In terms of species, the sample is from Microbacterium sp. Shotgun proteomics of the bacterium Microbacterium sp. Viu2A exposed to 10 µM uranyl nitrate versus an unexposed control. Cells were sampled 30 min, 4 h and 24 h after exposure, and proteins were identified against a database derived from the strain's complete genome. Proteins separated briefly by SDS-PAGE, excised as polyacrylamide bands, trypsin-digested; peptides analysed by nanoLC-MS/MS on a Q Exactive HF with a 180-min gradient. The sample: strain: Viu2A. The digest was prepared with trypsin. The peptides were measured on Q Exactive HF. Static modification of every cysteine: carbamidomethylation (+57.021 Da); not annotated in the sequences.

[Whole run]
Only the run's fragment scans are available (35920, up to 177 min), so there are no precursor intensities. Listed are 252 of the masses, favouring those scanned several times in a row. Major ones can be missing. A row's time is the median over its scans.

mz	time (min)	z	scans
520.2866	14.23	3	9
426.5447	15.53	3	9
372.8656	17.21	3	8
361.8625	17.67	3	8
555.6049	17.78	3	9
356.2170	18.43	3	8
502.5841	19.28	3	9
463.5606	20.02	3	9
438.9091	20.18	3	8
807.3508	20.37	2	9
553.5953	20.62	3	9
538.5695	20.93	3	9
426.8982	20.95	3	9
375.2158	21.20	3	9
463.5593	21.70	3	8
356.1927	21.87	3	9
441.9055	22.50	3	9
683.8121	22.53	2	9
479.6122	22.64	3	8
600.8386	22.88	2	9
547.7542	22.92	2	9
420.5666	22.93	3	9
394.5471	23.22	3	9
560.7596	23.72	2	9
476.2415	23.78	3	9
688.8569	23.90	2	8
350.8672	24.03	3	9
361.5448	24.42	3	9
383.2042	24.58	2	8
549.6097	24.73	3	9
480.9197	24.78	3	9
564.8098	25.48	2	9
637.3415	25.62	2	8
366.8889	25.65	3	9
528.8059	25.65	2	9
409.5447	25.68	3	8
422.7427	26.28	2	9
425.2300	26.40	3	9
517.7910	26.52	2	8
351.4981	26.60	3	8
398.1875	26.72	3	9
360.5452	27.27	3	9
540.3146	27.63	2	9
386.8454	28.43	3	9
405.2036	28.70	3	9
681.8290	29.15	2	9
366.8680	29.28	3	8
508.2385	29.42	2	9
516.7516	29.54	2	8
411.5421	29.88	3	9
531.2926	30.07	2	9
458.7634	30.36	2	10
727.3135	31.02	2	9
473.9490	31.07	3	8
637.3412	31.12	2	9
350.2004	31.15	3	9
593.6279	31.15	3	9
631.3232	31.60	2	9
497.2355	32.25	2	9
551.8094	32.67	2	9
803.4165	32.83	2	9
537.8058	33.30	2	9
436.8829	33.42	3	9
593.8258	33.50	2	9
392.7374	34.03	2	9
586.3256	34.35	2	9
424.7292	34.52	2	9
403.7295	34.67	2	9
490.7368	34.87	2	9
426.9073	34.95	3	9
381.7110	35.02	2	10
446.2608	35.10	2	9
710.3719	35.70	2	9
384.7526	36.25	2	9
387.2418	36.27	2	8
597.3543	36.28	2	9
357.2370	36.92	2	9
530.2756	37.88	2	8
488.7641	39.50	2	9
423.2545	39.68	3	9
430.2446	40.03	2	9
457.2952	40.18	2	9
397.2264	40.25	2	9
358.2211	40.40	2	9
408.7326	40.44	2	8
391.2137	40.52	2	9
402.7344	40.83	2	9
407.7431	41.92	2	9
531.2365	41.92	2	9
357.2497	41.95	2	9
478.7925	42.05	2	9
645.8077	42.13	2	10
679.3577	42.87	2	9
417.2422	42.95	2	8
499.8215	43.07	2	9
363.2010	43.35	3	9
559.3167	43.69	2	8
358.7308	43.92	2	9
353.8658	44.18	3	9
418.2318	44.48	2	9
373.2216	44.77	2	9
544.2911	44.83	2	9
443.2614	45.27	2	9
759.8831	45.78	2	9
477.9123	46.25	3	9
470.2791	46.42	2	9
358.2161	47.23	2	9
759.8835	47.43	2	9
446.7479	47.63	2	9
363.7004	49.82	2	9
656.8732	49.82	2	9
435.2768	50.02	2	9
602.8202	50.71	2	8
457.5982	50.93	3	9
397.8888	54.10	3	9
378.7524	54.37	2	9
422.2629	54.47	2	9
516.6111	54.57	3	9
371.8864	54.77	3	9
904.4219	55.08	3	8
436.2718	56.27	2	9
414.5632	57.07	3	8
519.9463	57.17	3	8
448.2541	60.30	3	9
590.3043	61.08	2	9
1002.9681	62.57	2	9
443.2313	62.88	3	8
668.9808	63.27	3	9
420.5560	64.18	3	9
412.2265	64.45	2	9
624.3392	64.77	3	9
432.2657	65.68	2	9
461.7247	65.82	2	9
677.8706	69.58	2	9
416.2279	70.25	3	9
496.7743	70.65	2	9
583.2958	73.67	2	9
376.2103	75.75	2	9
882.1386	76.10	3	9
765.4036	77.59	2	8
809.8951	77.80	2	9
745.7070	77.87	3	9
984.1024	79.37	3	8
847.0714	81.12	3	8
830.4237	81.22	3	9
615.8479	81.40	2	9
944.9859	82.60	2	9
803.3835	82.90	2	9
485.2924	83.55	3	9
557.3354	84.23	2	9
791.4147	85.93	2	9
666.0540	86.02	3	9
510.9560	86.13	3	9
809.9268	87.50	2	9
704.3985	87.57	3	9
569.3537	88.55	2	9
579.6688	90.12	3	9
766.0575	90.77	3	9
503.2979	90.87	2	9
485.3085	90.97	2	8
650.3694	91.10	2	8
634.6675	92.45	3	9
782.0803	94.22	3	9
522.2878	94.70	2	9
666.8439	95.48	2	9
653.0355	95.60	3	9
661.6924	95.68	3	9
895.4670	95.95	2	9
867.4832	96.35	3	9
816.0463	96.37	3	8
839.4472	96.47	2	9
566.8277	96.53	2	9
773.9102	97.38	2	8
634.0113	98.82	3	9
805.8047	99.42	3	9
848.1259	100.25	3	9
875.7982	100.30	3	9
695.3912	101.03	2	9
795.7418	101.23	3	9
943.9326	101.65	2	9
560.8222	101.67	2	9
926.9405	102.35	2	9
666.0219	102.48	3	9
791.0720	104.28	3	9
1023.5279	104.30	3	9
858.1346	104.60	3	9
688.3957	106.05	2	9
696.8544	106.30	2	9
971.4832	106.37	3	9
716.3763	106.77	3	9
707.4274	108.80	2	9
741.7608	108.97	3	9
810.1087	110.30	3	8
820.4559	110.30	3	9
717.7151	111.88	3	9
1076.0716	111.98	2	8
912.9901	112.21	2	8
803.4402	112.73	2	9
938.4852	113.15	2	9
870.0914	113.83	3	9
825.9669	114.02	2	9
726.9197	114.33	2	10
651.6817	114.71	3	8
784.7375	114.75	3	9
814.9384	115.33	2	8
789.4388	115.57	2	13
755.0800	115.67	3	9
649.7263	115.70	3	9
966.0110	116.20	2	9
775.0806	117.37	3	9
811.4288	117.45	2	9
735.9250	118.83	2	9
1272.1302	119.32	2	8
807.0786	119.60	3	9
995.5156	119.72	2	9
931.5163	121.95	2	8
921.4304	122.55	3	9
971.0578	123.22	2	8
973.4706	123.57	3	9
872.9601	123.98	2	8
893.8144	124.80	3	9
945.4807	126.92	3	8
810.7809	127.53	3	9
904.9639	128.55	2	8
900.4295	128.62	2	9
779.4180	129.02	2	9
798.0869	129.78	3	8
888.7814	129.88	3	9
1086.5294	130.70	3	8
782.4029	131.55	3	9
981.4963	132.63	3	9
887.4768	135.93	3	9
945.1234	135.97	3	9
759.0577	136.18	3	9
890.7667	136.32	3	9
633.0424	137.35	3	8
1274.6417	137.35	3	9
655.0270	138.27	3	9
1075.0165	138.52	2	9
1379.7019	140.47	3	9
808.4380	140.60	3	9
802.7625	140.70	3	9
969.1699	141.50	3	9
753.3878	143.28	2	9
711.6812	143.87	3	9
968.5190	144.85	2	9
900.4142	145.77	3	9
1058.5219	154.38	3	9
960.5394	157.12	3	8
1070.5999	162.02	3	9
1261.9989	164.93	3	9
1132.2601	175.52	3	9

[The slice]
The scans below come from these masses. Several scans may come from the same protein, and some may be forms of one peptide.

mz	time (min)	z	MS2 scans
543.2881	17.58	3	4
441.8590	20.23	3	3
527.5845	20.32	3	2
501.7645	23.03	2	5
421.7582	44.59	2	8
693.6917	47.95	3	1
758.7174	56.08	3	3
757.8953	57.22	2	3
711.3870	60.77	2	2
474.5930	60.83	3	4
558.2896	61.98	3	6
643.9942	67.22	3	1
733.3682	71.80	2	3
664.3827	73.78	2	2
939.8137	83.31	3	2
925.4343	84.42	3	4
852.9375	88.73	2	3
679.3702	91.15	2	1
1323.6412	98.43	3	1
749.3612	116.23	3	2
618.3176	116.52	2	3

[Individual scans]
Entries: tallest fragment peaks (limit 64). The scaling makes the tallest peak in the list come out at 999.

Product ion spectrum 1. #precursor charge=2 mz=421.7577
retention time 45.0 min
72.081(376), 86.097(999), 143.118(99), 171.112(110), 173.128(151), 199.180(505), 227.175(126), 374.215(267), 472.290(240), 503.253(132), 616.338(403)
Explained peaks: 374.22 (y4) | 503.25 (y5) | 616.34 (y6) | 227.18 (b2) | 199.18 (a2) | 86.10 (immonium L/I)
Top hit: ILLEAAGR
Estimated confidence: 60%
Close rivals: ILLEQAR 20%; other 20%

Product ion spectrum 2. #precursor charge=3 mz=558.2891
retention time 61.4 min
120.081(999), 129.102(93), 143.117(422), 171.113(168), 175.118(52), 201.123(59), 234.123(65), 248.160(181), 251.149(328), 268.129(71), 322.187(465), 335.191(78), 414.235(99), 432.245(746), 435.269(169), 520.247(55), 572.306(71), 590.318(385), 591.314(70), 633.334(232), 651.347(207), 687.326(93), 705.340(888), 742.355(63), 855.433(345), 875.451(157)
Explained peaks: 248.16 (y2) | 335.19 (y3) | 432.25 (y4) | 590.32 (y6) | 705.34 (y7) | 875.45 (y9) | 251.15 (b2) | 322.19 (b3) | 435.27 (b4) | 651.35 (b6) | 855.43 (b8) | 129.10 (y1-H2O) | 414.24 (y4-H2O) | 572.31 (y6-H2O) | 687.33 (y7-H2O) | 633.33 (b6-H2O) | 143.12 (int GI-CO) | 171.11 (int GI) | 120.08 (immonium F)
Top hit: IHAIESFGIDGTPSTK
Estimated confidence: 99%
From: Large ribosomal subunit protein uL4 (rplD, A0A4Y4B138, Microbacterium maritypicum)

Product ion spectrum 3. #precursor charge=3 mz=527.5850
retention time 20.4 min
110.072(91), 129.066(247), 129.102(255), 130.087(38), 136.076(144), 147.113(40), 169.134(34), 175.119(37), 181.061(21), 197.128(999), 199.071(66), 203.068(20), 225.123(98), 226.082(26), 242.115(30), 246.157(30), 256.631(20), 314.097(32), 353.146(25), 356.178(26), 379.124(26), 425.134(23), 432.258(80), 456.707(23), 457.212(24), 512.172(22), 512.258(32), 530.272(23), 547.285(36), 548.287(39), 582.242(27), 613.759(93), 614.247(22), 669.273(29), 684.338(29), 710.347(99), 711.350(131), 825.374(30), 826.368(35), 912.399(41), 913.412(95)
Explained peaks: 175.12 (y1) | 246.16 (y2) | 512.26 (y4) | 256.63 (y4++) | 684.34 (y6) | 110.07 (immonium H) | 136.08 (immonium Y)
Top hit: LKM(+15.99)DTEYTAHEAR
Estimated confidence: 90%
From: Cell division initiation protein (MLI01_26730, A0A4Y4B7L8, Microbacterium maritypicum)

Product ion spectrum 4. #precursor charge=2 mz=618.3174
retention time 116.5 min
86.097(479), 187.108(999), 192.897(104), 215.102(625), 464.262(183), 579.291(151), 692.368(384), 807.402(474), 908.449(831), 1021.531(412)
Explained peaks: 464.26 (y4) | 579.29 (y5) | 692.37 (y6) | 807.40 (y7) | 908.45 (y8) | 1021.53 (y9) | 215.10 (b2) | 187.11 (a2) | 86.10 (immonium L/I)
Top hit: DVLTDLDAAFR
Estimated confidence: 99%
From: Acetolactate synthase (PWF71_09400, A0AAJ5SGX7, Microbacterium maritypicum)

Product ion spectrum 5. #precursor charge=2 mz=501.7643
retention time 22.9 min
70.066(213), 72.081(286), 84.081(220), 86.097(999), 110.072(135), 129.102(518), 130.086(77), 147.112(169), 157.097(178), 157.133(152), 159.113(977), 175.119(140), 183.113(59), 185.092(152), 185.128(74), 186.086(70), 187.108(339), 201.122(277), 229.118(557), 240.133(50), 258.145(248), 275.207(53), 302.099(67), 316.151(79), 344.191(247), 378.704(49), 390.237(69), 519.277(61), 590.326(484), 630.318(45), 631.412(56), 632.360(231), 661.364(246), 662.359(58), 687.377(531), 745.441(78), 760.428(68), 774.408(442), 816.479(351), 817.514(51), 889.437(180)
Explained peaks: 175.12 (y1) | 590.33 (y6) | 687.38 (y7) | 344.19 (y7++) | 774.41 (y8) | 889.44 (y9) | 229.12 (b2) | 316.15 (b3) | 378.70 (y8-H2O++) | 201.12 (a2) | 157.10 (int SP-CO) | 185.09 (int SP) | 70.07 (immonium P) | 72.08 (immonium V) | 86.10 (immonium L/I)
Top hit: IDSPSGTAVR
Estimated confidence: 99%
From: 4-hydroxy-tetrahydrodipicolinate reductase (dapB, A0A4Y4BDY4, Microbacterium maritypicum)
Another precursor seems to contribute: SVALIEKDK, charge 2, m/z 501.80; its peaks: 147.11 (y1) | 187.11 (b2) | 258.15 (b3) | 390.24 (y3) | 519.28 (y4) | 632.36 (y5) | 745.44 (y6) | 816.48 (y7)

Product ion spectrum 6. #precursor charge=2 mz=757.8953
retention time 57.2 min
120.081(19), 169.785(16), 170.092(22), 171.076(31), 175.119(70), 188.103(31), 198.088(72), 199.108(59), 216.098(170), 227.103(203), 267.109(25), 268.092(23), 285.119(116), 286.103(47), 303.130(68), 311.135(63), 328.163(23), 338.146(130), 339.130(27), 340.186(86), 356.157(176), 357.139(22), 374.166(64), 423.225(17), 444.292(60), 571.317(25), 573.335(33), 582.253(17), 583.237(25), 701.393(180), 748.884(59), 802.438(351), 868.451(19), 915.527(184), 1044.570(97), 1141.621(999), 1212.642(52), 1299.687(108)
Explained peaks: 175.12 (y1) | 444.29 (y4) | 573.34 (y5) | 701.39 (y7) | 802.44 (y8) | 915.53 (y9) | 1044.57 (y10) | 1141.62 (y11) | 571.32 (y11++) | 1299.69 (y13) | 216.10 (b2) | 303.13 (b3) | 374.17 (b4) | 198.09 (b2-H2O) | 285.12 (b3-H2O) | 286.10 (b3-NH3) | 356.16 (b4-H2O) | 357.14 (b4-NH3) | 582.25 (b6-H2O) | 583.24 (b6-NH3) | 188.10 (a2) | 748.88 (precursor-H2O++) | 199.11 (int PE-CO) | 227.10 (int PE) | 340.19 (int PEI)
Top hit: QSSAPEITGAEAVVR
Estimated confidence: 99%
From: Acetolactate synthase (PWF71_09400, A0AAJ5SGX7, Microbacterium maritypicum)

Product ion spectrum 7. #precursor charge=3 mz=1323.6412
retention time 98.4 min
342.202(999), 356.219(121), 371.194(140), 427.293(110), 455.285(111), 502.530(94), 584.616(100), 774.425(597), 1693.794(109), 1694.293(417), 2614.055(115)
Explained peaks: 774.43 (y7) | 1693.79 (y29++) | 342.20 (b3) | 455.29 (b4) | 427.29 (a4) | 356.22 (int IEL) | 371.19 (int ELQ) | 1694.29 (y29++ iso1)
Top hit: VIELQPTPYGDCLYNLHQDDNNRLNPDGTGWVVR
Estimated confidence: 60%
Close rivals: other 40%
From: Uncharacterized protein (F6W70_09220, A0A4Y4B7N7, Microbacterium maritypicum), if the peptide is right

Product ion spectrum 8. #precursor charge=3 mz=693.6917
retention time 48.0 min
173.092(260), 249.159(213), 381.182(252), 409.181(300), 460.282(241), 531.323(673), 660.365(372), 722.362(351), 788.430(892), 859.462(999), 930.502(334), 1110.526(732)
Explained peaks: 460.28 (y4) | 531.32 (y5) | 660.37 (y6) | 788.43 (y7) | 859.46 (y8) | 930.50 (y9) | 409.18 (b4) | 173.09 (a2)
Top hit: EAAHAAEKVNQAAQEATAIR
Estimated confidence: 90%
From: Cell division initiation protein (MLI01_26730, A0A4Y4B7L8, Microbacterium maritypicum)

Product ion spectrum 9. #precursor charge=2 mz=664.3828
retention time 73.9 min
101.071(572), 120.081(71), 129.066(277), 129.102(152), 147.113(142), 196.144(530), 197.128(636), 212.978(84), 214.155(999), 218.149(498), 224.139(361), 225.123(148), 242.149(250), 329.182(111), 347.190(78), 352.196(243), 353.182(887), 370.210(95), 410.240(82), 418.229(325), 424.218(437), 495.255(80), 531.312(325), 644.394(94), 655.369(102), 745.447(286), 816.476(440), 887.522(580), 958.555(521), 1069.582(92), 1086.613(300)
Explained peaks: 147.11 (y1) | 218.15 (y2) | 347.19 (y3) | 418.23 (y4) | 531.31 (y5) | 644.39 (y6) | 745.45 (y7) | 816.48 (y8) | 887.52 (y9) | 958.56 (y10) | 1086.61 (y11) | 242.15 (b2) | 370.21 (b3) | 129.10 (y1-H2O) | 329.18 (y3-H2O) | 1069.58 (y11-NH3) | 224.14 (b2-H2O) | 225.12 (b2-NH3) | 352.20 (b3-H2O) | 353.18 (b3-NH3) | 424.22 (b4-NH3) | 495.26 (b5-NH3) | 101.07 (a1) | 214.16 (a2) | 655.37 (precursor-H2O++)
Top hit: QIQAAATLLAEAK
Estimated confidence: 99%
From: Acetolactate synthase (PWF71_09400, A0AAJ5SGX7, Microbacterium maritypicum)

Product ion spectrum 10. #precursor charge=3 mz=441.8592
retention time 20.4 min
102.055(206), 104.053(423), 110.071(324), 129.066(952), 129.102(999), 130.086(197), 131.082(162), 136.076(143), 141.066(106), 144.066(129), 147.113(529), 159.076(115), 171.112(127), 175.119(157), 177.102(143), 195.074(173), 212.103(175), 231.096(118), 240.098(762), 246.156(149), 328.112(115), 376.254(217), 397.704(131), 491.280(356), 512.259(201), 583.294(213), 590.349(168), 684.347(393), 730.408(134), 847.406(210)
Against scan 3, the neutral mass is about 257.18 Da lighter. Shared peaks include that scan's y1, y2, y4 and y6.
Explained peaks: 175.12 (y1) | 246.16 (y2) | 512.26 (y4) | 583.29 (y5) | 684.35 (y6) | 847.41 (y7) | 102.06 (immonium E) | 104.05 (immonium M) | 110.07 (immonium H) | 136.08 (immonium Y)
Top hit: MDTEYTAHEAR
Estimated confidence: 99%
From: Cell division initiation protein (MLI01_26730, A0A4Y4B7L8, Microbacterium maritypicum)

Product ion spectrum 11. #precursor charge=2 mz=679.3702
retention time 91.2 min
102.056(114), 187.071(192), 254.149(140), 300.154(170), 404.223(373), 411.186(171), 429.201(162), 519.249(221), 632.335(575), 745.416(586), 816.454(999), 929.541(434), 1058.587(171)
Explained peaks: 404.22 (y4) | 519.25 (y5) | 632.34 (y6) | 745.42 (y7) | 816.45 (y8) | 929.54 (y9) | 1058.59 (y10) | 187.07 (b2) | 300.15 (b3) | 429.20 (b4) | 411.19 (b4-H2O) | 102.06 (a1)
Top hit: EGIEIAIIDTAGR
Estimated confidence: 99%
From: Signal recognition particle receptor FtsY (ftsY, A0A4Y4B6J2, Microbacterium maritypicum)

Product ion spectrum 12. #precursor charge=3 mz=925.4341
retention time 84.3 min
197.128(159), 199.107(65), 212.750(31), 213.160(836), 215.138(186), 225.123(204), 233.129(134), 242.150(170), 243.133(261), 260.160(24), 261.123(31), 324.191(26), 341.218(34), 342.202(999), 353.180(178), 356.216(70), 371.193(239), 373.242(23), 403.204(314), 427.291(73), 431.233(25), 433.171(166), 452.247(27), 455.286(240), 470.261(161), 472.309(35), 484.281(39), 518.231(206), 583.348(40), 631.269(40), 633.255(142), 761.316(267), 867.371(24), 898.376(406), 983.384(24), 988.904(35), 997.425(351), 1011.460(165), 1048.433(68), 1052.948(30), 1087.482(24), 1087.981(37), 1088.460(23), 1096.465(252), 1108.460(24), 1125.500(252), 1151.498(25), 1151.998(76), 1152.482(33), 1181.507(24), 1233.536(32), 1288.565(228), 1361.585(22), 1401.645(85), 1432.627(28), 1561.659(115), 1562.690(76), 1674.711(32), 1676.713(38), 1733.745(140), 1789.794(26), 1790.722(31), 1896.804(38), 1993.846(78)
Explained peaks: 403.20 (y3) | 518.23 (y4) | 633.26 (y5) | 761.32 (y6) | 898.38 (y7) | 1011.46 (y8) | 1125.50 (y9) | 1288.57 (y10) | 1401.65 (y11) | 1676.71 (y13) | 1733.75 (y14) | 867.37 (y14++) | 1896.80 (y15) | 1993.85 (y16) | 997.43 (y16++) | 1096.47 (y18++) | 213.16 (b2) | 342.20 (b3) | 455.29 (b4) | 583.35 (b5) | 988.90 (y16-NH3++) | 1087.48 (y18-H2O++) | 1151.50 (y19-H2O++) | 1152.00 (y19-NH3++) | 324.19 (b3-H2O) | 427.29 (a4) | 199.11 (int PT) | 215.14 (int IE-CO) | 225.12 (int IE-H2O) | 233.13 (int PY-CO) | 242.15 (int LQ) | 243.13 (int IE) | 261.12 (int PY) | 353.18 (int ELQ-H2O) | 356.22 (int IEL) | 371.19 (int ELQ) | 433.17 (int PYGD) | 631.27 (int PTPYGD) | 1087.98 (y18-H2O++ iso1)
Top hit: VIELQPTPYGDCLYNLHQDDNNR
Estimated confidence: 99%
From: Uncharacterized protein (F6W70_09220, A0A4Y4B7N7, Microbacterium maritypicum)

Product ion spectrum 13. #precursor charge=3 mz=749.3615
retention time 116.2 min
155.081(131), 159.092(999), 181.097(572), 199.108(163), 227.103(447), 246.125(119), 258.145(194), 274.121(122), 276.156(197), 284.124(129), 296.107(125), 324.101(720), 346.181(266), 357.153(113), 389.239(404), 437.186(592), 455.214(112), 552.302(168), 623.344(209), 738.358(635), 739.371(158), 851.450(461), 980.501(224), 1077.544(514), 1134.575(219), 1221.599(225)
Explained peaks: 276.16 (y2) | 389.24 (y3) | 552.30 (y4) | 623.34 (y5) | 851.45 (y7) | 980.50 (y8) | 1077.54 (y9) | 1134.58 (y10) | 1221.60 (y11) | 324.10 (b2) | 437.19 (b3) | 738.36 (b6) | 258.15 (y2-H2O) | 296.11 (a2) | 155.08 (int GP) | 199.11 (int PE-CO) | 227.10 (int PE) | 246.13 (int CL-CO) | 274.12 (int CL) | 284.12 (int GPE) | 455.21 (int PELD) | 159.09 (immonium W)
Top hit: YCLITSWTSGPELDAYIEK
Estimated confidence: 99%
From: Uncharacterized protein (F6W70_09220, A0A4Y4B7N7, Microbacterium maritypicum)

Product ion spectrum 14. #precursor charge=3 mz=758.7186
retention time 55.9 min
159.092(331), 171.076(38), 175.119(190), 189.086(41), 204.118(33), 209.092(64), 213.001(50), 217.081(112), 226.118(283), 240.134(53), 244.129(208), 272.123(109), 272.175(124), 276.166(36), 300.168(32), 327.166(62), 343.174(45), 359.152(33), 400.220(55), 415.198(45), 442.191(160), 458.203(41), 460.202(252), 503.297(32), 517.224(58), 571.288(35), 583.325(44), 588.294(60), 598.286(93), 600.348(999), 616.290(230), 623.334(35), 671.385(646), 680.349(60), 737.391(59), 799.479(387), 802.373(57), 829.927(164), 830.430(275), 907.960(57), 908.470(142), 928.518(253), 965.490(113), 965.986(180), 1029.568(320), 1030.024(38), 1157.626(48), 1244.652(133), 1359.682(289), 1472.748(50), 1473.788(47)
Explained peaks: 175.12 (y1) | 276.17 (y2) | 503.30 (y4) | 600.35 (y5) | 671.39 (y6) | 799.48 (y7) | 928.52 (y8) | 1029.57 (y9) | 1157.63 (y10) | 1244.65 (y11) | 1359.68 (y12) | 680.35 (y12++) | 1472.75 (y13) | 829.93 (y14++) | 907.96 (y16++) | 965.49 (y17++) | 217.08 (b2) | 460.20 (b4) | 517.22 (b5) | 616.29 (b6) | 802.37 (b7) | 583.33 (y5-NH3) | 327.17 (b3-H2O) | 442.19 (b4-H2O) | 598.29 (b6-H2O) | 189.09 (a2) | 588.29 (a6) | 244.13 (int DK) | 272.12 (int DGV) | 272.18 (int WI-CO) | 300.17 (int WI) | 343.17 (int GVW) | 400.22 (int KDGV) | 415.20 (int WID) | 458.20 (int DGVW) | 159.09 (immonium W) | 830.43 (y14++ iso1) | 965.99 (y17++ iso1)
Top hit: TDKDGVWIDSQTEKAPNLTR
Estimated confidence: 99%
From: Uncharacterized protein (F6W70_09220, A0A4Y4B7N7, Microbacterium maritypicum)

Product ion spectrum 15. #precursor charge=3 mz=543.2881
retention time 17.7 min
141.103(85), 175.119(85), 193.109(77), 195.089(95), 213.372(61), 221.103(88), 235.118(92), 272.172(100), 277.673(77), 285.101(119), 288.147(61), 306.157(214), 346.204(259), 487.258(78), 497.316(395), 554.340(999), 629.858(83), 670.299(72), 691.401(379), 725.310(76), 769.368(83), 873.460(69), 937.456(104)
Explained peaks: 175.12 (y1) | 272.17 (y2) | 497.32 (y4) | 554.34 (y5) | 277.67 (y5++) | 691.40 (y6) | 346.20 (y6++) | 487.26 (y14+++) | 306.16 (b3) | 725.31 (b8) | 937.46 (b10) | 288.15 (b3-H2O) | 873.46 (b10-CH4SO) | 141.10 (a2) | 195.09 (int HG) | 235.12 (int PH) | 285.10 (int HM(+15.99))
Top hit: APHM(+15.99)TGGGIVHGPKPR
Estimated confidence: 90%
From: Large ribosomal subunit protein uL4 (rplD, A0A4Y4B138, Microbacterium maritypicum)

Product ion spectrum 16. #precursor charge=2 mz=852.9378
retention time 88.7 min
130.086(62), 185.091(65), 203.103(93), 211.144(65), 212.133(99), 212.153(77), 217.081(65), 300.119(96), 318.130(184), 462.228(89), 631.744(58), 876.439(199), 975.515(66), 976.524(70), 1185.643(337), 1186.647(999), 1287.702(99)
Explained peaks: 462.23 (y4) | 876.44 (y8) | 975.52 (y9) | 1185.64 (y11) | 203.10 (b2) | 185.09 (b2-H2O) | 300.12 (int TSE-H2O) | 318.13 (int TSE) | 976.52 (y9 iso1)
Top hit: TTSETPLVSVLDETGR
Estimated confidence: 90%
From: Thiamine pyrophosphate-dependent dehydrogenase E1 component subunit alpha (NMQ05_17420, A0ACD4B616, Microbacterium maritypicum)

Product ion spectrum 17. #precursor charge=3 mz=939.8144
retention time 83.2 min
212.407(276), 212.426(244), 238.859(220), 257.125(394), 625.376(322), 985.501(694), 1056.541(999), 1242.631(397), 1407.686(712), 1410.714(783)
Explained peaks: 985.50 (y8) | 1056.54 (y9) | 1242.63 (y11) | 1410.71 (y13) | 257.13 (b4) | 625.38 (b7) | 1407.69 (b14)
Top hit: GGAAIVRPQQEGQDPASVAFQTVEYAK
Estimated confidence: 60%
Close rivals: other 40%
From: Signal recognition particle receptor FtsY (ftsY, A0A4Y4B6J2, Microbacterium maritypicum), if the peptide is right

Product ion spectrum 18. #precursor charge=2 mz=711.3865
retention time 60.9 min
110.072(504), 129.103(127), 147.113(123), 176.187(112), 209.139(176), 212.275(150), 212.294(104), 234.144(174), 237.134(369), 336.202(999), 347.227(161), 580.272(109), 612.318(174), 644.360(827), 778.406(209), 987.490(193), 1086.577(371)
Explained peaks: 147.11 (y1) | 234.14 (y2) | 347.23 (y3) | 644.36 (y6) | 987.49 (y9) | 1086.58 (y10) | 612.32 (y11++) | 336.20 (b3) | 778.41 (b7) | 129.10 (y1-H2O) | 209.14 (int VH-CO) | 237.13 (int VH) | 110.07 (immonium H)
Top hit: VVHVDIDPAEISK
Estimated confidence: 99%
From: Acetolactate synthase (PWF71_09400, A0AAJ5SGX7, Microbacterium maritypicum)

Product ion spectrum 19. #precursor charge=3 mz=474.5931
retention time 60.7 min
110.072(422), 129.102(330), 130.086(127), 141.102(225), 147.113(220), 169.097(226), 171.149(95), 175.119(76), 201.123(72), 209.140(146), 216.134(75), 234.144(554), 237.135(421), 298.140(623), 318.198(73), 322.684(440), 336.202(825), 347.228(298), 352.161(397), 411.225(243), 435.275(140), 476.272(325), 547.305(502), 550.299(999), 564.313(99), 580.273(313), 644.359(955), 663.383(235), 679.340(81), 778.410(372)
The same neutral mass as scan 18, in a different charge state and at about the same time. Shared peaks include that scan's b3, b7, y1, y2, y3 and y6.
Explained peaks: 147.11 (y1) | 234.14 (y2) | 347.23 (y3) | 476.27 (y4) | 547.31 (y5) | 644.36 (y6) | 322.68 (y6++) | 336.20 (b3) | 435.28 (b4) | 550.30 (b5) | 663.38 (b6) | 778.41 (b7) | 129.10 (y1-H2O) | 130.09 (y1-NH3) | 216.13 (y2-H2O) | 171.15 (a2) | 141.10 (int PA-CO) | 169.10 (int PA) | 201.12 (int IS) | 209.14 (int VH-CO) | 237.14 (int VH) | 298.14 (int PAE) | 352.16 (int HVD) | 411.23 (int PAEI) | 110.07 (immonium H)
Top hit: VVHVDIDPAEISK
Estimated confidence: 98%
From: Acetolactate synthase (PWF71_09400, A0AAJ5SGX7, Microbacterium maritypicum)

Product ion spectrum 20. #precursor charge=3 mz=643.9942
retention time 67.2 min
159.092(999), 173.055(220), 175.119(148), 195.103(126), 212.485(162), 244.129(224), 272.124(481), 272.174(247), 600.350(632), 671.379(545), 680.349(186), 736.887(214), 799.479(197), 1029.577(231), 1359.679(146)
Compared with scan 14, the neutral mass is about 344.17 Da lighter. The peaks in common include that scan's y1, y5, y6, y7, y9, y12 and y12++. Moved by the same mass: that scan's b5 to 173.06 (b2 here), b6 to 272.12 (b3 here).
Explained peaks: 175.12 (y1) | 600.35 (y5) | 671.38 (y6) | 799.48 (y7) | 1029.58 (y9) | 1359.68 (y12) | 680.35 (y12++) | 736.89 (y13++) | 173.06 (b2) | 272.12 (b3) | 244.13 (a3) | 159.09 (immonium W)
Top hit: DGVWIDSQTEKAPNLTR
Estimated confidence: 99%
From: Uncharacterized protein (F6W70_09220, A0A4Y4B7N7, Microbacterium maritypicum)

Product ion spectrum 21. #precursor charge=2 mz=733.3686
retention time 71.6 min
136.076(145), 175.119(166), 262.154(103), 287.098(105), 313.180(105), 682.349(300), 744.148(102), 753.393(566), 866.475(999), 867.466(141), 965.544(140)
Explained peaks: 175.12 (y1) | 262.15 (y2) | 682.35 (y6) | 753.39 (y7) | 866.48 (y8) | 965.54 (y9) | 287.10 (int DGN) | 136.08 (immonium Y)
Top hit: VDGNDVLASYAVSR
Estimated confidence: 90%
From: Thiamine pyrophosphate-dependent dehydrogenase E1 component subunit alpha (NMQ05_17420, A0ACD4B616, Microbacterium maritypicum)

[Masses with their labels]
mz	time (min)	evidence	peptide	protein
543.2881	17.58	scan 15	APHM(+15.99)TGGGIVHGPKPR	rplD
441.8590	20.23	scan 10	MDTEYTAHEAR	Cell division initiation protein (A0A4Y4B7L8)
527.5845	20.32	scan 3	LKM(+15.99)DTEYTAHEAR	Cell division initiation protein (A0A4Y4B7L8)
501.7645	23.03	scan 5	IDSPSGTAVR	dapB
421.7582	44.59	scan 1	ILLEAAGR (uncertain)	-
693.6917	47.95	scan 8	EAAHAAEKVNQAAQEATAIR	Cell division initiation protein (A0A4Y4B7L8)
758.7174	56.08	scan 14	TDKDGVWIDSQTEKAPNLTR	Uncharacterized protein (A0A4Y4B7N7)
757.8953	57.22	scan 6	QSSAPEITGAEAVVR	Acetolactate synthase (A0AAJ5SGX7)
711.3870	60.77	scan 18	VVHVDIDPAEISK	Acetolactate synthase (A0AAJ5SGX7)
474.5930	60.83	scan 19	VVHVDIDPAEISK	Acetolactate synthase (A0AAJ5SGX7)
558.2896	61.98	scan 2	IHAIESFGIDGTPSTK	rplD
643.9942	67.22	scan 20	DGVWIDSQTEKAPNLTR	Uncharacterized protein (A0A4Y4B7N7)
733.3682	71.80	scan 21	VDGNDVLASYAVSR	Thiamine pyrophosphate-dependent dehydrogenase E1 component subunit alpha (A0ACD4B616)
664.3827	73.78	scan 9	QIQAAATLLAEAK	Acetolactate synthase (A0AAJ5SGX7)
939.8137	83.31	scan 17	GGAAIVRPQQEGQDPASVAFQTVEYAK (uncertain)	ftsY, if the peptide is right
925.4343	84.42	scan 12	VIELQPTPYGDCLYNLHQDDNNR	Uncharacterized protein (A0A4Y4B7N7)
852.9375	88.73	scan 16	TTSETPLVSVLDETGR	Thiamine pyrophosphate-dependent dehydrogenase E1 component subunit alpha (A0ACD4B616)
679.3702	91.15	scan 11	EGIEIAIIDTAGR	ftsY
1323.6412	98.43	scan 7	VIELQPTPYGDCLYNLHQDDNNRLNPDGTGWVVR (uncertain)	Uncharacterized protein (A0A4Y4B7N7), if the peptide is right
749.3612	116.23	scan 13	YCLITSWTSGPELDAYIEK	Uncharacterized protein (A0A4Y4B7N7)
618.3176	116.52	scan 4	DVLTDLDAAFR	Acetolactate synthase (A0AAJ5SGX7)

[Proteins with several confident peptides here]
- Scans 2 and 15: 2 peptides of Large ribosomal subunit protein uL4 (rplD, A0A4Y4B138, Microbacterium maritypicum). These scans cover residues 84-99 and 127-142 of its 220 residues.
- Scans 3, 8 and 10: 3 peptides of Cell division initiation protein (MLI01_26730, A0A4Y4B7L8, Microbacterium maritypicum). These scans cover residues 207-219 and 223-242 of its 479 residues.
- Scans 4, 6, 9, 18 and 19: 4 peptides of Acetolactate synthase (PWF71_09400, A0AAJ5SGX7, Microbacterium maritypicum). These scans cover residues 16-30, 211-223, 316-328 and 342-352 of its 600 residues.
- Scans 12, 13, 14 and 20: 4 peptides of Uncharacterized protein (F6W70_09220, A0A4Y4B7N7, Microbacterium maritypicum). These scans cover residues 68-87, 101-123 and 190-208 of its 257 residues. Scan 7 may belong here too.
- Scans 16 and 21: 2 peptides of Thiamine pyrophosphate-dependent dehydrogenase E1 component subunit alpha (NMQ05_17420, A0ACD4B616, Microbacterium maritypicum). These scans cover residues 2-17 and 236-249 of its 375 residues.